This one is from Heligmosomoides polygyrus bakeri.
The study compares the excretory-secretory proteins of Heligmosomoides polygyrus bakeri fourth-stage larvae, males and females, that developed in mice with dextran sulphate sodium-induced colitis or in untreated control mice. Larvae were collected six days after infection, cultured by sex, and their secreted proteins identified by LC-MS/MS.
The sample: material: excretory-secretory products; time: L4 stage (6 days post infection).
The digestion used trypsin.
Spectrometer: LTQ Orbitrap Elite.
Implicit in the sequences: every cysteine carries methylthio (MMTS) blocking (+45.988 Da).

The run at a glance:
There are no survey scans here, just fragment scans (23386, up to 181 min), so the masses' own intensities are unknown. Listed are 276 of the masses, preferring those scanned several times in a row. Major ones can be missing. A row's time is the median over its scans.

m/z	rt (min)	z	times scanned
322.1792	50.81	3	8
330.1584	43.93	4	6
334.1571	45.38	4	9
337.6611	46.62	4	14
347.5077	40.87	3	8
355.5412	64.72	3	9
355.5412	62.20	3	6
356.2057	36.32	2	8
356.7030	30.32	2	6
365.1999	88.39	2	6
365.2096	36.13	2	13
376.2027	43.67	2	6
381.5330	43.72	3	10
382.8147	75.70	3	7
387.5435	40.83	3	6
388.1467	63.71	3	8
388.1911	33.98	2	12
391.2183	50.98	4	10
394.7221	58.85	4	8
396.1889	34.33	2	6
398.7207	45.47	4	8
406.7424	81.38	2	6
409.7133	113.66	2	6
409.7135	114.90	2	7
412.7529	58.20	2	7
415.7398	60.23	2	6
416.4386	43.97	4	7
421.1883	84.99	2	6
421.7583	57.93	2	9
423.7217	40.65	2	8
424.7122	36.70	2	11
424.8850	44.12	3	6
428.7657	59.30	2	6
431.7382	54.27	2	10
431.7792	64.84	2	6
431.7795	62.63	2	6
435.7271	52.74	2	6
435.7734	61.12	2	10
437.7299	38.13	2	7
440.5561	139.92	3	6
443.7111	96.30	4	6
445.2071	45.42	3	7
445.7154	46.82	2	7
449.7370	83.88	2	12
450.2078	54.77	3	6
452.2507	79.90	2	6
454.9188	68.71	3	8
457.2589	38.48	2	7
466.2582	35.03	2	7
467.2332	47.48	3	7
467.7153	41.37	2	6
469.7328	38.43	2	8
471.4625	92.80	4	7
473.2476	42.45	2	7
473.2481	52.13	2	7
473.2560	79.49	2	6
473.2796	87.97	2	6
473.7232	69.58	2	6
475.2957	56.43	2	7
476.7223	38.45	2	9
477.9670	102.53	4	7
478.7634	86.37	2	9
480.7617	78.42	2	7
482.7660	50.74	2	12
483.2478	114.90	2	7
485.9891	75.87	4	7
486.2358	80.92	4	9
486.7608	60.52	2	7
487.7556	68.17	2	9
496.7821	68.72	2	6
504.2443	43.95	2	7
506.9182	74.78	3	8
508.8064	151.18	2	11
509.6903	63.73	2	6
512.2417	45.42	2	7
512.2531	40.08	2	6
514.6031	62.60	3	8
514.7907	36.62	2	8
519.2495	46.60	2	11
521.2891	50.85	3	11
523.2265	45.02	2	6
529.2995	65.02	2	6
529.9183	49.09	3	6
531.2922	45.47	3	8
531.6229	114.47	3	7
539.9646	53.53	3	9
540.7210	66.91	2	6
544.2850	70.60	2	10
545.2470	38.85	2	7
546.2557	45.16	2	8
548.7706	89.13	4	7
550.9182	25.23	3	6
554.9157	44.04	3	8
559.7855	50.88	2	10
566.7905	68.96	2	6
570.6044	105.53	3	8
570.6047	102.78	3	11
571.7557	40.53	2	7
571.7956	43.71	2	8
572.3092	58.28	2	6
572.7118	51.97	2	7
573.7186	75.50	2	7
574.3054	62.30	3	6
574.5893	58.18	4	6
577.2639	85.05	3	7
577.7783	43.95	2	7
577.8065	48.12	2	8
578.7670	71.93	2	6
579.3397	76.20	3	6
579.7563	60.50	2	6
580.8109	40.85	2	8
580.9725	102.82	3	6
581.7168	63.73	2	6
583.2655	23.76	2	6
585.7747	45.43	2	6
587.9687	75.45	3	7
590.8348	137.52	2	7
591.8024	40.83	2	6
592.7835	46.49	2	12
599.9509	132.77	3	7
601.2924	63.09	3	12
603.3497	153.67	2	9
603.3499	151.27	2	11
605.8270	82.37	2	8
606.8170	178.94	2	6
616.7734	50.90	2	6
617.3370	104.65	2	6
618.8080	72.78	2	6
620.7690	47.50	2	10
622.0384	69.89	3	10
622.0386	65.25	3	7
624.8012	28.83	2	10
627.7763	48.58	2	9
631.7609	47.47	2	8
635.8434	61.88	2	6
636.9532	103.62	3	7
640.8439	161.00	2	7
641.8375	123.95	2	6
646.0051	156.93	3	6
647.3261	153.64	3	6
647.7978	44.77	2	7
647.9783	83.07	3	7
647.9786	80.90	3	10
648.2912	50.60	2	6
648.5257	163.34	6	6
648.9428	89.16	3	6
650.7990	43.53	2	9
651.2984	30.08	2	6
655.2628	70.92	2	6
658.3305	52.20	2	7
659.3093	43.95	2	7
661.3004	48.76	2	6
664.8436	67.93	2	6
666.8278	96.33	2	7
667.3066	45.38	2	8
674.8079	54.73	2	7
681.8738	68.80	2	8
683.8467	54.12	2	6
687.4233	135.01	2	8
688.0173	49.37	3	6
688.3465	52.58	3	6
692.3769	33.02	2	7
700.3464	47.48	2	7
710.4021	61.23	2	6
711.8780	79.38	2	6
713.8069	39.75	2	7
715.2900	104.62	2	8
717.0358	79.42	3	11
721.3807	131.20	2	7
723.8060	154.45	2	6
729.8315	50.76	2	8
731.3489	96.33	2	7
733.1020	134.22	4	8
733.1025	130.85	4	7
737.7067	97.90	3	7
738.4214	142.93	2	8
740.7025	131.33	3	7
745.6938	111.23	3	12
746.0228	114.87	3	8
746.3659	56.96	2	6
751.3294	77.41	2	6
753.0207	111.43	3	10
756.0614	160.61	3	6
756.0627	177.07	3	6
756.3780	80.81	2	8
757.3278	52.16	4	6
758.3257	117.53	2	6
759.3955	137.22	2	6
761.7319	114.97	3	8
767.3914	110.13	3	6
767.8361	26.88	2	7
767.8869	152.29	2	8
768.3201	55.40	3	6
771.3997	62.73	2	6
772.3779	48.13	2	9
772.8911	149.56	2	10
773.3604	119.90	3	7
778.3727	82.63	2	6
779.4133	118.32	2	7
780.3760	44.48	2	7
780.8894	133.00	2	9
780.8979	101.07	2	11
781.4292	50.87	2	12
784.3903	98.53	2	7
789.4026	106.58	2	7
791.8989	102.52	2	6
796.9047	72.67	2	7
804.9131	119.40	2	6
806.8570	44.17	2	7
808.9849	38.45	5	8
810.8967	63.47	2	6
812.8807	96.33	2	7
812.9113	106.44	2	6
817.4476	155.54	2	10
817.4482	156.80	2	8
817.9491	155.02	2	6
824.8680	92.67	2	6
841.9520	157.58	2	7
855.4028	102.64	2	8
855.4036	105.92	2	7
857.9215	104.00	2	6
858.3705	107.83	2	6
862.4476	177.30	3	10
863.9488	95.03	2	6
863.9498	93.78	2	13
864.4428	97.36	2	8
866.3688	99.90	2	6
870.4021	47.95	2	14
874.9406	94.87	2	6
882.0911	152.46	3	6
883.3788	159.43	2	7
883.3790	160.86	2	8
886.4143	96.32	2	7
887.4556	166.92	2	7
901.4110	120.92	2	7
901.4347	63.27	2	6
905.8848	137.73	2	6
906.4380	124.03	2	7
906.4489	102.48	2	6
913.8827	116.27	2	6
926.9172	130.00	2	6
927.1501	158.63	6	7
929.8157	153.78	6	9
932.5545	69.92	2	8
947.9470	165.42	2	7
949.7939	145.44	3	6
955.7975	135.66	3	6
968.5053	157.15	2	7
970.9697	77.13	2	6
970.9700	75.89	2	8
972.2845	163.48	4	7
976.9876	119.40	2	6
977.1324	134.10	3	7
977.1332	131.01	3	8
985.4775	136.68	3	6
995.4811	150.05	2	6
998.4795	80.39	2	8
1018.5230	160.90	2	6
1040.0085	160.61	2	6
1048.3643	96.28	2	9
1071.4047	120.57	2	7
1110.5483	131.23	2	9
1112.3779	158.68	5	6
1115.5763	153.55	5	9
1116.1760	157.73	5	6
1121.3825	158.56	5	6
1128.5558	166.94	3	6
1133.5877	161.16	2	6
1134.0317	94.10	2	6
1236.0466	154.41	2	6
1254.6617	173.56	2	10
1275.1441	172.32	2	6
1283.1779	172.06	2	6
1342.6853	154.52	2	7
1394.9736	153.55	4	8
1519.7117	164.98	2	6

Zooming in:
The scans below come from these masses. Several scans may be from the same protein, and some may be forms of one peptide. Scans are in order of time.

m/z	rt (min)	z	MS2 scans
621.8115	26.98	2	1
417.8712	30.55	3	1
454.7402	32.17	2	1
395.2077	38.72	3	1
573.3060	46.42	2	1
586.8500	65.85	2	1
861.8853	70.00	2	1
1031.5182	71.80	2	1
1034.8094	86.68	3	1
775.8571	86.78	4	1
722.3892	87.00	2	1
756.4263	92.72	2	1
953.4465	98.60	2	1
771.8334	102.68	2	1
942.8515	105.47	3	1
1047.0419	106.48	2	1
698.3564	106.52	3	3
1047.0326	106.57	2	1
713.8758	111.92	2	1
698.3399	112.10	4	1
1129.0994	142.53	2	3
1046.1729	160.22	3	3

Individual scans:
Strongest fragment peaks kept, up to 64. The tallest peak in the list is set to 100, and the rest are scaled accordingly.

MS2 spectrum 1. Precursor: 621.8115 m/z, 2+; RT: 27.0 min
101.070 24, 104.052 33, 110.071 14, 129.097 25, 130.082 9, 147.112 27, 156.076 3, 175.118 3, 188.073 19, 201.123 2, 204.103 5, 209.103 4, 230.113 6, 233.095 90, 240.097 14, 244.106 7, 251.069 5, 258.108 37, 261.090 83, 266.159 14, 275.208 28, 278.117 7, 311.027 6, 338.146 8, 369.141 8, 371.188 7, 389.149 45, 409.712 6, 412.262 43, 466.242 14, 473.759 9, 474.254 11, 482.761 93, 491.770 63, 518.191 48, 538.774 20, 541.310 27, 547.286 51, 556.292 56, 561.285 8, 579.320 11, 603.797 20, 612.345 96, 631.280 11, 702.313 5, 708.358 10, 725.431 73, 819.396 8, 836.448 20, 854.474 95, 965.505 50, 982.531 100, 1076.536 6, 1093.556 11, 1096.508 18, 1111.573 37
Call: MEQEIAEHKK
Certainty: 99%
Identified fragments:
101.070 Imm-Q
104.052 Imm-M
110.071 Imm-H
147.112 y1
230.113 int(EQ-CO)
233.095 a2
240.097 int(EQ-H2O)
258.108 int(EQ)
261.090 b2
266.159 int(HK)
275.208 y2
338.146 int(AEH)
389.149 b3
466.242 int(AEHK)
482.761 y8-H2O++
491.770 y8++
518.191 b4
541.310 y4
547.286 y9-H2O++
556.292 y9++
612.345 y5
631.280 b5
702.313 b6
725.431 y6
854.474 y7
965.505 y8-NH3
982.531 y8
1093.556 y9-H2O
1096.508 b9
1111.573 y9

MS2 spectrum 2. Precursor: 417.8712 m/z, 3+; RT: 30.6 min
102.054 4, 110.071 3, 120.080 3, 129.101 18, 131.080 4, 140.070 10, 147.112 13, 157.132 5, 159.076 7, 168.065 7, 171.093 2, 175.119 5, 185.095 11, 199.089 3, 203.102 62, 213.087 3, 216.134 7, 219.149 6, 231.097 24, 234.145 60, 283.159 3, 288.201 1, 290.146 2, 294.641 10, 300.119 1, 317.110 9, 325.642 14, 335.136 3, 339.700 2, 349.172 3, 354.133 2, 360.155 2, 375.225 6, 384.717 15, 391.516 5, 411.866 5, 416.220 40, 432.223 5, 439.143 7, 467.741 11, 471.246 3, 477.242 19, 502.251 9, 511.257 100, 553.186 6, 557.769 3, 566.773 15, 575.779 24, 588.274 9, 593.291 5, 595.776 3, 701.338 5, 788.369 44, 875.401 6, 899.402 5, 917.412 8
Call: TESANRPFDSK
Certainty: 99%
Identified fragments:
102.054 Imm-E
120.080 Imm-F
129.101 y1-H2O
147.112 y1
159.076 int(SA)
203.102 a2
213.087 b2-H2O
216.134 y2-H2O
231.097 b2
234.145 y2
300.119 b3-H2O
349.172 y3
360.155 int(PFD)
411.866 prec-H2O+++
432.223 y7++
467.741 y8++
502.251 y9-H2O++
511.257 y9++
566.773 y10-H2O++
575.779 y10++
593.291 y5

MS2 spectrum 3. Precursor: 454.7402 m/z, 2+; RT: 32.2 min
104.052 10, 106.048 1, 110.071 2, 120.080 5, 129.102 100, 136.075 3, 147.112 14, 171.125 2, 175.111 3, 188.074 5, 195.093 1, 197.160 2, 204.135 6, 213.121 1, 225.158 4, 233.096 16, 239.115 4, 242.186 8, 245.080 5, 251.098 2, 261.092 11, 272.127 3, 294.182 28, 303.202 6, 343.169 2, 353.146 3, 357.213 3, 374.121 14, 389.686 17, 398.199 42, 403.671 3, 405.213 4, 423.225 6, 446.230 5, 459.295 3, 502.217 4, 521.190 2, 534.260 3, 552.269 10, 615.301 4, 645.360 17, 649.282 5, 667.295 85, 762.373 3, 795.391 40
Call: LKDEEFK
Certainty: 99%
Identified fragments:
120.080 Imm-F
129.102 y1-H2O
147.112 y1
225.158 b2-NH3
242.186 b2
294.182 y2
357.213 b3
374.121 int(DEE)
389.686 y6-NH3++
398.199 y6++
405.213 y3-H2O
423.225 y3
446.230 prec-NH3++
502.217 int(KDEE)
521.190 int(DEEF)
534.260 y4-H2O
552.269 y4
615.301 b5
649.282 y5-H2O
667.295 y5
762.373 b6
795.391 y6

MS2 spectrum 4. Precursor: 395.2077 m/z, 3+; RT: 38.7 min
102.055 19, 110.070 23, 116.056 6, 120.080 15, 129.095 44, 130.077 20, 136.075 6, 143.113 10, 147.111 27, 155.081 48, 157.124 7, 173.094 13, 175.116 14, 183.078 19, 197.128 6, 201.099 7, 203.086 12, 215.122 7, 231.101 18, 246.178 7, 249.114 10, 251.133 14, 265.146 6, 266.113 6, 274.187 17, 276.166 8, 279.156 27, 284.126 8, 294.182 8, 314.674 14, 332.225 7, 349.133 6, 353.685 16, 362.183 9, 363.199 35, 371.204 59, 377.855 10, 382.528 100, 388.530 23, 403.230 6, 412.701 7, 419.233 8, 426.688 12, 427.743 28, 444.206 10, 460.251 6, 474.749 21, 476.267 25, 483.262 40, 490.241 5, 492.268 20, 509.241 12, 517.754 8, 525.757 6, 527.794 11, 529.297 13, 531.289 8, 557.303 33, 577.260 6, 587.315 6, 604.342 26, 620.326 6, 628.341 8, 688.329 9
Call: EAELHQLSTR
Certainty: 99%
Identified fragments:
102.055 a1
110.070 Imm-H
173.094 a2
183.078 b2-H2O
276.166 y2
363.199 y3
371.204 y6++
419.233 y7-NH3++
427.743 y7++
483.262 y8-H2O++
492.268 y8++
587.315 y5-NH3
604.342 y5
Likely interfering peptide: KAEDIPQEVR [z=3] - y2 274.187, y3 403.230, b4 444.206, y4 531.289, y5 628.341

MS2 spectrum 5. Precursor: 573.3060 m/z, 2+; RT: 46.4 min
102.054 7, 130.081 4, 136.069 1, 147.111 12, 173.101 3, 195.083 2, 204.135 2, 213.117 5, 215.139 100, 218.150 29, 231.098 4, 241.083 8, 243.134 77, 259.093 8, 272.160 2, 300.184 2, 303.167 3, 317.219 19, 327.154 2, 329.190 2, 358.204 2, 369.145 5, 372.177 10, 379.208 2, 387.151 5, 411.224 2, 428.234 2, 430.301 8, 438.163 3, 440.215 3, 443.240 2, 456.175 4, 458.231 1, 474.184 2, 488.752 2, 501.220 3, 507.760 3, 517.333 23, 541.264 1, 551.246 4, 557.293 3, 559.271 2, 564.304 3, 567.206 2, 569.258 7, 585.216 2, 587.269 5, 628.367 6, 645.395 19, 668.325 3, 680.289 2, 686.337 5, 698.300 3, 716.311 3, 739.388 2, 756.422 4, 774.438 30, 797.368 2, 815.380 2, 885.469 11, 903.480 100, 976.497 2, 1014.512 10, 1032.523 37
Call: LEEEQSLVAK
Certainty: 99%
Identified fragments:
102.054 Imm-E
147.111 y1
215.139 a2
218.150 y2
231.098 int(EE-CO)
241.083 int(EE-H2O)
243.134 b2
259.093 int(EE)
317.219 y3
372.177 b3
379.208 y7-NH3++
387.151 int(EEQ)
430.301 y4
443.240 y8-H2O++
474.184 int(EEQS)
501.220 b4
507.760 y9-H2O++
517.333 y5
564.304 prec-H2O++
628.367 y6-NH3
645.395 y6
698.300 b6-H2O
716.311 b6
756.422 y7-H2O
774.438 y7
885.469 y8-H2O
903.480 y8
1014.512 y9-H2O
1032.523 y9

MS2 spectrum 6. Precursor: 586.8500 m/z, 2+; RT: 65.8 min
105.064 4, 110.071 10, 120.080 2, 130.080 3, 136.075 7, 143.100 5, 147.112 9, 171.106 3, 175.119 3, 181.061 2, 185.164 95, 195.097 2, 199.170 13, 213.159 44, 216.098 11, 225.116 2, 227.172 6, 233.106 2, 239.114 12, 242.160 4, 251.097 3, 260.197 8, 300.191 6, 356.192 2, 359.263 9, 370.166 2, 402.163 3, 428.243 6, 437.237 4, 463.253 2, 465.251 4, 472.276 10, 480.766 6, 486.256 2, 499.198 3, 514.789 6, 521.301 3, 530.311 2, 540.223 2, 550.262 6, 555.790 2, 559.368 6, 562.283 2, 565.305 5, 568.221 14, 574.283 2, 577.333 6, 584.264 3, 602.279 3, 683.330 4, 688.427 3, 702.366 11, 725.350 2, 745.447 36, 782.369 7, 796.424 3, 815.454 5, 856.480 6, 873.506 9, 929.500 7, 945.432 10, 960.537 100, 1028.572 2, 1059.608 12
Call: IVSQGESIVLK
Certainty: 99%
Identified fragments:
147.112 y1
185.164 a2
213.159 b2
216.098 int(SQ)
260.197 y2
300.191 b3
359.263 y3
402.163 int(SQGE)
428.243 b4
480.766 y9++
521.301 y10-H2O++
530.311 y10++
683.330 b7-H2O
688.427 y6
745.447 y7
796.424 b8-H2O
856.480 y8-NH3
873.506 y8
960.537 y9
1059.608 y10

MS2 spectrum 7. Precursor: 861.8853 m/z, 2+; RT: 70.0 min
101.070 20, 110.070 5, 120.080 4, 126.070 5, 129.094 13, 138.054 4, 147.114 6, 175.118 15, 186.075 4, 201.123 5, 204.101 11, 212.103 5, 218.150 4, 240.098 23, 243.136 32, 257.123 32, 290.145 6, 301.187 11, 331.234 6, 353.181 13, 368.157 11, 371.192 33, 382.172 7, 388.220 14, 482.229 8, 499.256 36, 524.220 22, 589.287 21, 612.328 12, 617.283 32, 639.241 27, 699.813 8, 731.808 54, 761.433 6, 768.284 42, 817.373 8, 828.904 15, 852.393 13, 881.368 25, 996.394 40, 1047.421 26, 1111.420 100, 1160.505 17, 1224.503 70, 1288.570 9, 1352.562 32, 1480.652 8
Call: LEQQLDDLEDSM[Oxidation]DR
Certainty: 90%
Identified fragments:
101.070 Imm-Q
175.118 y1
243.136 b2
257.123 int(QQ)
290.145 y2
353.181 b3-H2O
371.192 b3
482.229 b4-NH3
499.256 b4
524.220 y4
612.328 b5
639.241 y5
731.808 y12-H2O++
768.284 y6
817.373 y7-CH4SO
881.368 y7
996.394 y8
1047.421 y9-CH4SO
1111.420 y9
1160.505 y10-CH4SO
1224.503 y10
1288.570 y11-CH4SO
1352.562 y11

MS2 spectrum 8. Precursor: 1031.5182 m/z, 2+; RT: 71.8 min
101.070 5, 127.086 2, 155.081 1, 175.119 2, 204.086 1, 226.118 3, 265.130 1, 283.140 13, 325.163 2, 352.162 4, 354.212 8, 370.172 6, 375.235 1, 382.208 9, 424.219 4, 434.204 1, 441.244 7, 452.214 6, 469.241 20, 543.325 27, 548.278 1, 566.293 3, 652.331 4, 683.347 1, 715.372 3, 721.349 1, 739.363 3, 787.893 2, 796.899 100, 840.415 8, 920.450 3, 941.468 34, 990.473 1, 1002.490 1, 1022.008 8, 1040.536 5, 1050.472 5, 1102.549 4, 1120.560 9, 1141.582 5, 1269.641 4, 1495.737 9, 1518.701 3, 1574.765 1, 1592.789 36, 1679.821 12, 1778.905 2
Call: GPQVSPPEQTVPEGDPASIR isolated at M+1
Certainty: 99%
Identified fragments:
101.070 Imm-Q
127.086 a2
155.081 b2
175.119 y1
226.118 int(PQ)
265.130 b3-H2O
283.140 b3
354.212 a4
375.235 y3
382.208 b4
441.244 a5
452.214 b5-NH3
469.241 b5
543.325 y5
548.278 b6-H2O
566.293 b6
652.331 int(PPEQTV)
715.372 y7
739.363 y14-H2O++
787.893 y15-H2O++
796.899 y15++
840.415 y16++
920.450 b9
941.468 y9
1022.008 prec-H2O++
1040.536 y10
1102.549 b11-H2O
1120.560 b11
1141.582 y11
1269.641 y12
1495.737 y14
1518.701 b15
1574.765 y15-H2O
1592.789 y15
1679.821 y16
1778.905 y17

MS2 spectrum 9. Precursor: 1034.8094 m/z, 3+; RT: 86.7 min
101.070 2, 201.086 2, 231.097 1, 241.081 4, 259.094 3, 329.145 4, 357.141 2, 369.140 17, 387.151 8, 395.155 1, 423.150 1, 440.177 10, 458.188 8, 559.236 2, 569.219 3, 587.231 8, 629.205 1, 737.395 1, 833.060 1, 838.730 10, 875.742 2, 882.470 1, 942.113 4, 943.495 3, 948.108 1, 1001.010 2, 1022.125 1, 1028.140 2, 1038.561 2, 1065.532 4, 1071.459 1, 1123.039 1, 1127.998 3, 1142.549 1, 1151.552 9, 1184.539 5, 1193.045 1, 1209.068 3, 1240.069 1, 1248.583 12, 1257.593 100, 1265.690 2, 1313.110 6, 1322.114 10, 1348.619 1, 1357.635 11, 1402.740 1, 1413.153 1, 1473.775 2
Call: EEQAEPDGDEDAQNVAHNLGVNHEELLK isolated at M+2
Certainty: 99%
Identified fragments:
101.070 Imm-Q
201.086 int(AE)
231.097 a2
241.081 b2-H2O
259.094 b2
329.145 int(EQA)
369.140 b3-H2O
387.151 b3
440.177 b4-H2O
458.188 b4
559.236 a5
569.219 b5-H2O
587.231 b5
629.205 int(PDGDED)
737.395 y13++
882.470 y7
943.495 y17++
948.108 y26+++
1001.010 y18++
1028.140 prec-H2O+++
1038.561 y9
1065.532 y19++
1123.039 y20++
1142.549 y21-H2O++
1151.552 y21++
1209.068 y22++
1248.583 y23-H2O++
1257.593 y23++
1265.690 y11
1313.110 y24-H2O++
1322.114 y24++
1348.619 y25-H2O++
1357.635 y25++
1402.740 y12
1413.153 y26-NH3++
1473.775 y13

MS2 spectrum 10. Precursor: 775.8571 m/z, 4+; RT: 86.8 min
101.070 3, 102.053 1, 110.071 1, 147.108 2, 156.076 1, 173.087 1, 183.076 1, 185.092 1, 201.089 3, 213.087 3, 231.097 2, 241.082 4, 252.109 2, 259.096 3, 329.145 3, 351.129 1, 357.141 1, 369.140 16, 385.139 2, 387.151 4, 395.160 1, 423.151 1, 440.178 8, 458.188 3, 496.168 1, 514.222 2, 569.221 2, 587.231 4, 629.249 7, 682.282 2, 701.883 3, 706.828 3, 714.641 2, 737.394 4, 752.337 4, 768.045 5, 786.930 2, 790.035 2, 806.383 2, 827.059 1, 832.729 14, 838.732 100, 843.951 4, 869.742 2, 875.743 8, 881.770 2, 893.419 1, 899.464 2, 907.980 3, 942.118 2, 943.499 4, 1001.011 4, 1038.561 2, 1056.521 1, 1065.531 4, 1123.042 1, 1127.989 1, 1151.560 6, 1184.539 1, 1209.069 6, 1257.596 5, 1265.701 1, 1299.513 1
Call: EEQAEPDGDEDAQNVAHNLGVNHEELLK
Certainty: 99%
Identified fragments:
101.070 Imm-Q
110.071 Imm-H
183.076 int(AE-H2O)
185.092 int(PD-CO)
201.089 int(AE)
213.087 int(PD)
231.097 a2
241.082 b2-H2O
252.109 int(HN)
259.096 b2
329.145 int(EQA)
369.140 b3-H2O
387.151 b3
440.178 b4-H2O
458.188 b4
569.221 b5-H2O
587.231 b5
701.883 y12++
737.394 y13++
768.045 y21+++
786.930 y14++
806.383 y22+++
838.732 y23+++
843.951 y15++
899.464 y16-NH3++
907.980 y16++
943.499 y17++
1001.011 y18++
1038.561 y9
1056.521 y19-H2O++
1065.531 y19++
1123.042 y20++
1151.560 y21++
1209.069 y22++
1257.596 y23++

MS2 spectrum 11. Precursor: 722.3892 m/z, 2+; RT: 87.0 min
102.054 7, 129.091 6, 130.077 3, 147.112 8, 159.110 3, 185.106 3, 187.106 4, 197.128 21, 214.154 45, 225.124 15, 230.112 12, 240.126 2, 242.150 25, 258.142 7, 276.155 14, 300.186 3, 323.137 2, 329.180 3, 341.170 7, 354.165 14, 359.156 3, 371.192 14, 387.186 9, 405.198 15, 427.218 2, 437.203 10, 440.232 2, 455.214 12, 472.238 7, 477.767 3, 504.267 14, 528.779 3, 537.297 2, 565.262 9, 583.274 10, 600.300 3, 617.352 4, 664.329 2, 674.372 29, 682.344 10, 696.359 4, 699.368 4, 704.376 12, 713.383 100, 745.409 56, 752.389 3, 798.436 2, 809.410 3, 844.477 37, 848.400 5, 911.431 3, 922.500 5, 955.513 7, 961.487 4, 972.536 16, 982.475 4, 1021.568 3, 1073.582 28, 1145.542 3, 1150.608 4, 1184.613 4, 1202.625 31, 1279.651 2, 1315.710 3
Call: QLETQVAGLVEEK
Certainty: 99%
Identified fragments:
102.054 Imm-E
147.112 y1
214.154 a2
225.124 b2-NH3
230.112 int(TQ)
242.150 b2
258.142 y2-H2O
276.155 y2
329.180 y6-NH3++
354.165 b3-NH3
359.156 int(ETQ)
371.192 b3
387.186 y3-H2O
405.198 y3
455.214 b4-NH3
472.238 b4
477.767 y9-H2O++
504.267 y4
528.779 y10-NH3++
537.297 y10++
583.274 b5-NH3
600.300 b5
617.352 y5
674.372 y6
682.344 b6-NH3
699.368 b6
713.383 prec-H2O++
745.409 y7
752.389 b7-H2O
809.410 b8-H2O
844.477 y8
922.500 b9-H2O
955.513 y9-NH3
972.536 y9
1021.568 b10-H2O
1073.582 y10
1150.608 b11-H2O
1184.613 y11-H2O
1202.625 y11
1279.651 b12-H2O
1315.710 y12

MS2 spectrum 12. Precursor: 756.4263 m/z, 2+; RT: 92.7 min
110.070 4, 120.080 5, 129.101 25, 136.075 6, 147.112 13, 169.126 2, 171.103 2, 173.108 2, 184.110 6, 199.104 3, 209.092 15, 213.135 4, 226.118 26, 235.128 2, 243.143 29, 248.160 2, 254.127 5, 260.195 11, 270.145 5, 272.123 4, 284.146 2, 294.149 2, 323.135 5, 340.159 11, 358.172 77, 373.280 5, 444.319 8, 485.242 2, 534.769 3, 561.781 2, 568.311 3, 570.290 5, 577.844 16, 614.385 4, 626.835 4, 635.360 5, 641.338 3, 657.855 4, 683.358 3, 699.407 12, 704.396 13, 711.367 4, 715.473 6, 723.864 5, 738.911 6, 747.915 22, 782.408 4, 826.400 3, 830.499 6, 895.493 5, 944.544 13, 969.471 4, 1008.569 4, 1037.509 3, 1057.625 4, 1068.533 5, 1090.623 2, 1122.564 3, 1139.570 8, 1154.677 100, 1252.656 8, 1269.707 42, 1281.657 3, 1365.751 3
Call: NKDPLNDTAVALLK
Certainty: 99%
Identified fragments:
129.101 y1-H2O
147.112 y1
226.118 b2-NH3
243.143 b2
260.195 y2
340.159 b3-H2O
358.172 b3
373.280 y3
444.319 y4
485.242 b9++
534.769 b10++
561.781 b11-NH3++
568.311 b5
570.290 b11++
577.844 y11++
626.835 b12++
635.360 y12++
699.407 y13++
715.473 y7
747.915 prec-NH3++
830.499 y8
944.544 y9
969.471 b9
1057.625 y10
1068.533 b10
1139.570 b11
1154.677 y11
1252.656 b12
1269.707 y12
1365.751 b13

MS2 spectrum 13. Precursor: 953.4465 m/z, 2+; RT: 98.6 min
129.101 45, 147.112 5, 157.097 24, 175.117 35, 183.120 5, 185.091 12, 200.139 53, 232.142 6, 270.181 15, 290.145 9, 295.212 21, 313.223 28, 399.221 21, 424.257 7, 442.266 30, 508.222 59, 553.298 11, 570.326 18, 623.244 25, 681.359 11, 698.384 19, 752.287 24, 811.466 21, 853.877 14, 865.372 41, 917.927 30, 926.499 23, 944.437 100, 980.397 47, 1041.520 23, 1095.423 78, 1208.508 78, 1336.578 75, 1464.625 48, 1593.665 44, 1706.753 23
Call: AKLEQQLDDLEDSMDR
Certainty: 99%
Identified fragments:
175.117 y1
200.139 b2
290.145 y2
295.212 b3-H2O
313.223 b3
424.257 b4-H2O
442.266 b4
508.222 y4
553.298 b5-NH3
570.326 b5
623.244 y5
681.359 b6-NH3
698.384 b6
752.287 y6
811.466 b7
853.877 y14++
865.372 y7
917.927 y15++
926.499 b8
944.437 prec-H2O++
980.397 y8
1041.520 b9
1095.423 y9
1208.508 y10
1336.578 y11
1464.625 y12
1593.665 y13
1706.753 y14

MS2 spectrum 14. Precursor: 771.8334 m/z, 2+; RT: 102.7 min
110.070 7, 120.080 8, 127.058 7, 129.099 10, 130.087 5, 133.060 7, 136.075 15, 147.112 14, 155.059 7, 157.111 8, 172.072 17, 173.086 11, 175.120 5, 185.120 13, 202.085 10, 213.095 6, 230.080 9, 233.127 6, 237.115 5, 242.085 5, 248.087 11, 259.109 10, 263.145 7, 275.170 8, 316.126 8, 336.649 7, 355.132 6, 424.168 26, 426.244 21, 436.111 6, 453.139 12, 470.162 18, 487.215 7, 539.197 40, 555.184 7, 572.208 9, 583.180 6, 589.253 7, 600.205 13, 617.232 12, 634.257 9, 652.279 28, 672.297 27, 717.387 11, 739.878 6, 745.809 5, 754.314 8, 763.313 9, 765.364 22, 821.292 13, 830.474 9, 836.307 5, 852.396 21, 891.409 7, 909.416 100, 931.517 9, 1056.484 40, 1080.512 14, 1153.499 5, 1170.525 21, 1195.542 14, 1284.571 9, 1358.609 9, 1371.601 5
Call: GNSNNFGSLLDCQK
Certainty: 90%
Identified fragments:
120.080 Imm-F
130.087 y1-NH3
147.112 y1
172.072 b2
275.170 y2
316.126 int(NSN)
355.132 b4-H2O
424.168 y3
470.162 b5-NH3
539.197 y4
617.232 b6-NH3
634.257 b6
652.279 y5
765.364 y6
852.396 y7
909.416 y8
1056.484 y9
1153.499 y10-NH3
1170.525 y10
1284.571 y11
1371.601 y12

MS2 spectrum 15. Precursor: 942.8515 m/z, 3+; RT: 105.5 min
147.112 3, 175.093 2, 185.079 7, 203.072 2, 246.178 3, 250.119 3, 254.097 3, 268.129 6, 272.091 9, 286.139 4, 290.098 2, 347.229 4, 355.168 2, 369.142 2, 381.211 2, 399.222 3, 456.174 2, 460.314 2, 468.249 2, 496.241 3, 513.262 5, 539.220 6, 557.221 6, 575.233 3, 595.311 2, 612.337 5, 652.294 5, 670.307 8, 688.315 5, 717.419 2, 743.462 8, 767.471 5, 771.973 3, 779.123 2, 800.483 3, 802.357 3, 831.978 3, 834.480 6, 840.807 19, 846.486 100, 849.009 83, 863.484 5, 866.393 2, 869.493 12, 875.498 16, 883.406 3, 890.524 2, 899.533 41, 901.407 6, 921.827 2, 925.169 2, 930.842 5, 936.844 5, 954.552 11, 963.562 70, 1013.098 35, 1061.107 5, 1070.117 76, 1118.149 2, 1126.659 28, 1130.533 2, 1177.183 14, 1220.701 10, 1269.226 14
Call: DSSPSTLNVQTPGGPPRPVATPPLLTVK
Certainty: 99%
Identified fragments:
147.112 y1
246.178 y2
268.129 int(PST-H2O)
272.091 b3-H2O
286.139 int(PST)
290.098 b3
347.229 y3
369.142 b4-H2O
399.222 int(PSTL)
456.174 b5-H2O
460.314 y4
557.221 b6-H2O
575.233 b6
612.337 int(PSTLNV)
670.307 b7-H2O
688.315 b7
743.462 y14++
771.973 y15++
800.483 y16++
802.357 b8
846.486 y25+++
849.009 y17++
875.498 y26+++
890.524 y18-H2O++
899.533 y18++
936.844 prec-H2O+++
954.552 y19-H2O++
963.562 y19++
1013.098 y20++
1061.107 y21-H2O++
1070.117 y21++
1118.149 y22-NH3++
1126.659 y22++
1130.533 b11
1177.183 y23++
1220.701 y24++
1269.226 y25++

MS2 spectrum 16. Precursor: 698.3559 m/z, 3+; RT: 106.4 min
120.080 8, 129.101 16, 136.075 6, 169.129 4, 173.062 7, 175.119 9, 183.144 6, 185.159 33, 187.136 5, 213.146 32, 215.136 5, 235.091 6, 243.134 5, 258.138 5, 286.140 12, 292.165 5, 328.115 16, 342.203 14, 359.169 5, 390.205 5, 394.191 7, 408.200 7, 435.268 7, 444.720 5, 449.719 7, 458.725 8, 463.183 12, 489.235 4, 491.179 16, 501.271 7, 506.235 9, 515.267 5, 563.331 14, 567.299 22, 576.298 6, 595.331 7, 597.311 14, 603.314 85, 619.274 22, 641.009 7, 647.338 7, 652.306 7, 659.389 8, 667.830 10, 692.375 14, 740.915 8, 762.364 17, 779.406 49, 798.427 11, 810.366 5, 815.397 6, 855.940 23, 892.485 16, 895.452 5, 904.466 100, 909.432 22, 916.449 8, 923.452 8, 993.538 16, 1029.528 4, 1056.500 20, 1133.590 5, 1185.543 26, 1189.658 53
Call: GDLPDDYKPVTISEQFIR
Certainty: 99%
Identified fragments:
120.080 Imm-F
136.075 Imm-Y
175.119 y1
286.140 b3
292.165 int(YK)
328.115 int(PDD)
390.205 y6++
435.268 y3
491.179 int(PDDY)
563.331 y4
595.331 y10++
603.314 y15+++
619.274 int(PDDYK)
641.009 y16+++
692.375 y5
740.915 y12++
779.406 y6
798.427 y13++
855.940 y14++
892.485 y7
904.466 y15++
993.538 y8
1189.658 y10
Likely interfering peptide: VLEFFDAAAGETK [z=2] - b3 342.203, y6 576.298, y7 647.338, y8 762.364, y9 909.432, y10 1056.500, y11 1185.543

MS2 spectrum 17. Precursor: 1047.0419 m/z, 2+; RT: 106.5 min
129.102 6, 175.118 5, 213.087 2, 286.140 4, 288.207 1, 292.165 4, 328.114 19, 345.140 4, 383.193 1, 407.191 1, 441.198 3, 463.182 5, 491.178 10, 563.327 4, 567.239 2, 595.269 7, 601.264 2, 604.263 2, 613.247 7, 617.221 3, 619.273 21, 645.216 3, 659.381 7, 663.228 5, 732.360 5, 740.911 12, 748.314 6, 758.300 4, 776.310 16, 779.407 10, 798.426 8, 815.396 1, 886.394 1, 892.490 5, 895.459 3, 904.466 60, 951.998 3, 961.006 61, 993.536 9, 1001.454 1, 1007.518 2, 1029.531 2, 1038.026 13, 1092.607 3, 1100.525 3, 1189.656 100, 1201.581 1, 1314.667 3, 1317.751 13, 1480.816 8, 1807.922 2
Same neutral mass as scan 16, in a different charge state and at about the same time. Shared peaks include that scan's y4, y6, y7, y8, y10, y12++, y13++ and y15++.
Call: GDLPDDYKPVTISEQFIR
Certainty: 90%
Identified fragments:
175.118 y1
213.087 int(PD)
286.140 b3
288.207 y2
292.165 int(YK)
328.114 int(PDD)
345.140 int(SEQ)
383.193 b4
407.191 int(DYK)
441.198 int(DLPD)
491.178 int(PDDY)
563.327 y4
613.247 b6
619.273 int(PDDYK)
659.381 y11++
740.911 y12++
748.314 a7
758.300 b7-H2O
776.310 b7
779.407 y6
798.426 y13++
886.394 b8-H2O
892.490 y7
895.459 y15-H2O++
904.466 y15++
951.998 y16-H2O++
961.006 y16++
993.536 y8
1001.454 b9
1038.026 prec-H2O++
1092.607 y9
1100.525 b10
1189.656 y10
1201.581 b11
1314.667 b12
1317.751 y11
1480.816 y12
1807.922 y15

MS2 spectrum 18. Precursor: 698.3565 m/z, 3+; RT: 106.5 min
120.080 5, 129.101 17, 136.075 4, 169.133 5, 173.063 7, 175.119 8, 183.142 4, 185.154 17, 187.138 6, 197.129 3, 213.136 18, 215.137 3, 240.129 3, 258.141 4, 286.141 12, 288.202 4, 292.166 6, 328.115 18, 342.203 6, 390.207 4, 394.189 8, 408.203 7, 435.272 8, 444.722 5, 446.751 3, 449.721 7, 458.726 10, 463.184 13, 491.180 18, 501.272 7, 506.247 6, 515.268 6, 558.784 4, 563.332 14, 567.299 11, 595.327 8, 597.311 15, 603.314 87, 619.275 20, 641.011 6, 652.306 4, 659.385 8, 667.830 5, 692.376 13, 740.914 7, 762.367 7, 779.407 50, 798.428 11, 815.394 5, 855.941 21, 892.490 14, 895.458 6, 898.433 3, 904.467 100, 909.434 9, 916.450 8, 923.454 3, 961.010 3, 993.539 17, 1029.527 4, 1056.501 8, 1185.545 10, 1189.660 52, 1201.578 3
Same precursor as scan 16 and at about the same time. Recurring here: that scan's y8, y10, y12++, y13++, y14++, y15++, y15+++ and y16+++.
Call: GDLPDDYKPVTISEQFIR
Certainty: 99%
Identified fragments:
120.080 Imm-F
136.075 Imm-Y
169.133 int(PV-CO)
175.119 y1
197.129 int(PV)
286.141 b3
288.202 y2
292.166 int(YK)
328.115 int(PDD)
390.207 y6++
435.272 y3
446.751 y7++
491.180 int(PDDY)
563.332 y4
603.314 y15+++
619.275 int(PDDYK)
641.011 y16+++
659.385 y11++
692.376 y5
740.914 y12++
779.407 y6
798.428 y13++
855.941 y14++
892.490 y7
895.458 y15-H2O++
904.467 y15++
961.010 y16++
993.539 y8
1189.660 y10
1201.578 b11
Likely interfering peptide: VLEFFDAAAGETK [z=2] - b3 342.203, y8 762.367, y9 909.434, y10 1056.501, y11 1185.545

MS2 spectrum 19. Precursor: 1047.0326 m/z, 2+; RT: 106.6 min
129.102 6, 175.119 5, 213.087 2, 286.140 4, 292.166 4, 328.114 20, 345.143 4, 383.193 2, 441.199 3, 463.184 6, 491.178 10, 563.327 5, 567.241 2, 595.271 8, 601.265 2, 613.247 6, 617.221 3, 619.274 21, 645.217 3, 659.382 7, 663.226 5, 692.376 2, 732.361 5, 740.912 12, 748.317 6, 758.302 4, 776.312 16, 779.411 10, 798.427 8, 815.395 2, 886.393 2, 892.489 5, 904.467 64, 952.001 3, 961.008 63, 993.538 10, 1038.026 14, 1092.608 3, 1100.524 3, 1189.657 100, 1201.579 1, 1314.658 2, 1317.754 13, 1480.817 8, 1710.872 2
The same neutral mass as scan 18, in a different charge state and at about the same time. Shared peaks include that scan's y7, y8, y10, y11++, y12++, y13++, y15++ and y16++.
Call: GDLPDDYKPVTISEQFIR
Certainty: 99%
Identified fragments:
175.119 y1
213.087 int(PD)
286.140 b3
292.166 int(YK)
328.114 int(PDD)
345.143 int(SEQ)
383.193 b4
441.199 int(DLPD)
491.178 int(PDDY)
563.327 y4
613.247 b6
619.274 int(PDDYK)
659.382 y11++
692.376 y5
740.912 y12++
748.317 a7
758.302 b7-H2O
776.312 b7
779.411 y6
798.427 y13++
886.393 b8-H2O
892.489 y7
904.467 y15++
952.001 y16-H2O++
961.008 y16++
993.538 y8
1038.026 prec-H2O++
1092.608 y9
1100.524 b10
1189.657 y10
1201.579 b11
1314.658 b12
1317.754 y11
1480.817 y12
1710.872 y14

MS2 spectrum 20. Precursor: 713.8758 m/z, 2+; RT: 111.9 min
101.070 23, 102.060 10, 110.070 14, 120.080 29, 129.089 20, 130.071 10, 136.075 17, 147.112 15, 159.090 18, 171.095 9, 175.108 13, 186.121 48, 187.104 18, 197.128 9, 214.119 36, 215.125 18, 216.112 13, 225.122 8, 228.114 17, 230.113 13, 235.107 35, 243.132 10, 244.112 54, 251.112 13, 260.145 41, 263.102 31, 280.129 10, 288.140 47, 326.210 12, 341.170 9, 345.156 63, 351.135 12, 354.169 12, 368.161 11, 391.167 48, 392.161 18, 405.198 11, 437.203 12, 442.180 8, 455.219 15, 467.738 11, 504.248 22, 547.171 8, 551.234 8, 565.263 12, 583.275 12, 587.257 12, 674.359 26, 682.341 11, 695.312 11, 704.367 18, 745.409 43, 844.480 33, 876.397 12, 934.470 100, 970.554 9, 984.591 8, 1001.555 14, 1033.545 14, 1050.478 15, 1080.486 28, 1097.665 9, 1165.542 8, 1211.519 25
Compared with scan 11, the neutral mass is about 17.03 Da lighter. Shared peaks include scan 11's y1, y3, y6, y7 and y8. Shifted by that mass: that scan's b2 to 225.122, b3 to 354.169, b4 to 455.219, b5 to 583.275, b6 to 682.341.
Call: [Gln->pyro-Glu]-QLETQVAGLVEEK
Certainty: 99%
Identified fragments:
101.070 Imm-Q
147.112 y1
197.128 a2
225.122 b2
354.169 b3
405.198 y3
437.203 b4-H2O
455.219 b4
565.263 b5-H2O
583.275 b5
674.359 y6
682.341 b6
745.409 y7
844.480 y8

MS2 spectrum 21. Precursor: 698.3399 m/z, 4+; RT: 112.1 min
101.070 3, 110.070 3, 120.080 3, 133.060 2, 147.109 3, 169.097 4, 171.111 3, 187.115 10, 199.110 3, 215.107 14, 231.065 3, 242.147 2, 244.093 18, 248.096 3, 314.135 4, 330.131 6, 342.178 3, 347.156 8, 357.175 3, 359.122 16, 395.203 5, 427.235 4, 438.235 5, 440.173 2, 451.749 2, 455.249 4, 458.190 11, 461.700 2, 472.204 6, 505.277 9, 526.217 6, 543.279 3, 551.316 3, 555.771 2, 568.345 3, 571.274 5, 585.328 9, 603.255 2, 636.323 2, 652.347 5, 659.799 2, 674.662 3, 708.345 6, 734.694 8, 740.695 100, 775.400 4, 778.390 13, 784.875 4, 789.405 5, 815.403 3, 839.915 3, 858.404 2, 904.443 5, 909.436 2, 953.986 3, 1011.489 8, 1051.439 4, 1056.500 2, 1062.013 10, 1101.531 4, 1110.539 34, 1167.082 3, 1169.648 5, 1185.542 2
Call: VDDQLPTDVEEHNEPGLLHFPNFK
Certainty: 99%
Identified fragments:
101.070 Imm-Q
110.070 Imm-H
120.080 Imm-F
199.110 int(PT)
244.093 int(DQ)
314.135 int(PTD)
330.131 b3
357.175 int(DQL)
359.122 int(DDQ)
395.203 y6++
440.173 b4-H2O
451.749 y7++
458.190 b4
472.204 int(DDQL)
505.277 y4
543.279 a5
571.274 b5
585.328 y10++
636.323 y16+++
652.347 y5
674.662 y17+++
708.345 y18+++
740.695 y19+++
775.400 y13++
778.390 y20+++
789.405 y6
839.915 y14++
904.443 y15++
953.986 y16++
1011.489 y17++
1062.013 y18++
1101.531 y19-H2O++
1110.539 y19++
1167.082 y20++
1169.648 y10

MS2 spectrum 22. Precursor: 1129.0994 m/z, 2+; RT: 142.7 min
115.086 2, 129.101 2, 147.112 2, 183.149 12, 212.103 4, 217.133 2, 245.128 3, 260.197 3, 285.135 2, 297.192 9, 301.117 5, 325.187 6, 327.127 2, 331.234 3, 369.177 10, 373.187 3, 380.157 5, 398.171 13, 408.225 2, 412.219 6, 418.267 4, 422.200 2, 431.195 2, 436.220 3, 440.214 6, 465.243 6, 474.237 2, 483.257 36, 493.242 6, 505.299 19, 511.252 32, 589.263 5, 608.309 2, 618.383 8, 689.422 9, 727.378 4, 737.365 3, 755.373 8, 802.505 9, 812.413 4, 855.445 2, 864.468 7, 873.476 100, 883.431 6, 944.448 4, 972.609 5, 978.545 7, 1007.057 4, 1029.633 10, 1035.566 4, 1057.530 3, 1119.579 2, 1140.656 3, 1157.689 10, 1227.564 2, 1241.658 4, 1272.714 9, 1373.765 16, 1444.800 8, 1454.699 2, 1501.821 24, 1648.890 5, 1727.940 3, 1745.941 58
Call: ADGGPIPFGATDQGGILAISSALK isolated at M+1
Certainty: 99%
Identified fragments:
129.101 y1-H2O
147.112 y1
212.103 int(GGP)
217.133 int(PF-CO)
245.128 int(PF)
260.197 y2
301.117 b4
325.187 int(GGPI)
331.234 y3
373.187 int(PFGA)
380.157 b5-H2O
398.171 b5
418.267 y4
474.237 int(PFGAT)
483.257 a6
493.242 b6-H2O
505.299 y5
511.252 b6
589.263 int(PFGATD)
608.309 b7
618.383 y6
689.422 y7
727.378 a8
737.365 b8-H2O
755.373 b8
802.505 y8
864.468 y18-H2O++
873.476 y18++
883.431 b10
972.609 y10
978.545 y20++
1007.057 y21++
1029.633 y11
1035.566 y22++
1140.656 y12-NH3
1157.689 y12
1227.564 b13
1272.714 y13
1373.765 y14
1444.800 y15
1454.699 b16
1501.821 y16
1648.890 y17
1727.940 y18-H2O
1745.941 y18

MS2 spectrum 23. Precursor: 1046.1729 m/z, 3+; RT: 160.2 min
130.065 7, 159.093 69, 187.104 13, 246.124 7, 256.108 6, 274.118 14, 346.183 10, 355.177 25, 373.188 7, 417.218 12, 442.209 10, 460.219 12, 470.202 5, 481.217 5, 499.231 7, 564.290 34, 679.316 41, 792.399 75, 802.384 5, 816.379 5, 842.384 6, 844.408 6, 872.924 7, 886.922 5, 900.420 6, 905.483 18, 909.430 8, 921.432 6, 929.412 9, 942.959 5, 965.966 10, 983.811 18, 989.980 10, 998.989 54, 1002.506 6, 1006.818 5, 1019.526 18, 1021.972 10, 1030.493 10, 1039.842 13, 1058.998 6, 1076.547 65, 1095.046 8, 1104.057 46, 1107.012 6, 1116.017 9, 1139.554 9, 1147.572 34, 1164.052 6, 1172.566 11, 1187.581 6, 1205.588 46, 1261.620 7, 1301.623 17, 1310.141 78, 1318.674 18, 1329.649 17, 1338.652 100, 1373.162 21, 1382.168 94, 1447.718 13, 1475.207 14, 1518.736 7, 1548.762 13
Call: VSWSGPNNSPLPHDVTELEGNILDFANGR isolated at M+1
Certainty: 99%
Identified fragments:
159.093 Imm-W
246.124 int(SW-CO)
256.108 int(SW-H2O)
274.118 int(SW)
346.183 y3
355.177 b3-H2O
373.188 b3
417.218 y4
442.209 b4-H2O
460.219 b4
499.231 b5-H2O
564.290 y5
679.316 y6
792.399 y7
842.384 b8
872.924 y16-H2O++
900.420 b17-H2O++
905.483 y8
909.430 b17++
929.412 b9
965.966 b18++
983.811 y27+++
989.980 y18-H2O++
998.989 y18++
1002.506 y9-NH3
1019.526 y9
1021.972 b19-NH3++
1030.493 b19++
1039.842 prec-H2O+++
1058.998 b20++
1076.547 y10
1095.046 y20-H2O++
1104.057 y20++
1107.012 b21-H2O++
1116.017 b21++
1139.554 b11
1147.572 y21++
1164.052 b22-NH3++
1172.566 b22++
1187.581 y11-H2O
1205.588 y11
1261.620 y23++
1310.141 y24++
1318.674 y12
1329.649 y25-H2O++
1338.652 y25++
1373.162 y26-H2O++
1382.168 y26++
1447.718 y13
1475.207 y27++
1518.736 y28++
1548.762 y14

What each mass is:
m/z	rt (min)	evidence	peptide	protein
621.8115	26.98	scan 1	MEQEIAEHKK	Myosin-3 (A0A183FTG3)
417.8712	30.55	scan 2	TESANRPFDSK	Myosin-3 (A0A183FTG3)
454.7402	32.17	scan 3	LKDEEFK	Myosin-3 (A0A183FTG3)
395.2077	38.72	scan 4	EAELHQLSTR	Myosin-3 (A0A183FTG3)
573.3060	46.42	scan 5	LEEEQSLVAK	Myosin-3 (A0A183FTG3)
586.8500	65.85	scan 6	IVSQGESIVLK	Basement membrane proteoglycan (A0A183FI25)
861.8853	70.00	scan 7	LEQQLDDLEDSM[Oxidation]DR	Myosin-3 (A0A183FTG3)
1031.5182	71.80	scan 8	GPQVSPPEQTVPEGDPASIR isolated at M+1	Basement membrane proteoglycan (A0A183FI25)
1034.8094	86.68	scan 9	EEQAEPDGDEDAQNVAHNLGVNHEELLK isolated at M+2	Myosin-3 (A0A183FTG3)
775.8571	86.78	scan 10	EEQAEPDGDEDAQNVAHNLGVNHEELLK	Myosin-3 (A0A183FTG3)
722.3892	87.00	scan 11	QLETQVAGLVEEK	Myosin-3 (A0A183FTG3)
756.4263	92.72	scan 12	NKDPLNDTAVALLK	Myosin-3 (A0A183FTG3)
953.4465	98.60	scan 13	AKLEQQLDDLEDSMDR	Myosin-3 (A0A183FTG3)
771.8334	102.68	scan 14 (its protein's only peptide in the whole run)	GNSNNFGSLLDCQK	Kunitz/Bovine pancreatic trypsin inhibitor domain protein (A0A183FSR8) (rests on one peptide)
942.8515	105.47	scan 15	DSSPSTLNVQTPGGPPRPVATPPLLTVK	Basement membrane proteoglycan (A0A183FI25)
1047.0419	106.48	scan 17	GDLPDDYKPVTISEQFIR	Basement membrane proteoglycan (A0A183FI25)
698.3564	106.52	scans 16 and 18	GDLPDDYKPVTISEQFIR	Basement membrane proteoglycan (A0A183FI25)
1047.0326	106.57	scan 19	GDLPDDYKPVTISEQFIR	Basement membrane proteoglycan (A0A183FI25)
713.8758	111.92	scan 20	[Gln->pyro-Glu]-QLETQVAGLVEEK	Myosin-3 (A0A183FTG3)
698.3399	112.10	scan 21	VDDQLPTDVEEHNEPGLLHFPNFK	Basement membrane proteoglycan (A0A183FI25)
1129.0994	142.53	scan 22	ADGGPIPFGATDQGGILAISSALK isolated at M+1	Basement membrane proteoglycan (A0A183FI25)
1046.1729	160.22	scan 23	VSWSGPNNSPLPHDVTELEGNILDFANGR isolated at M+1	Basement membrane proteoglycan (A0A183FI25)

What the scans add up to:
- Scans 1, 2, 3, 4, 5, 7, 9, 10, 11, 12, 13 and 20: 10 peptides of Myosin-3 (HPBE_LOCUS11362, A0A183FTG3). These scans cover residues 23-33, 369-396, 598-611, 761-767, 892-904, 963-972, 1045-1060 and 1104-1123 of its 2017 residues.
- Scans 6, 8, 15, 16, 17, 18, 19, 21, 22 and 23: 7 peptides of Basement membrane proteoglycan (HPBE_LOCUS6494, A0A183FI25). These scans cover residues 254-273, 289-312, 331-358, 470-498, 572-589, 650-673 and 719-729 of its 964 residues.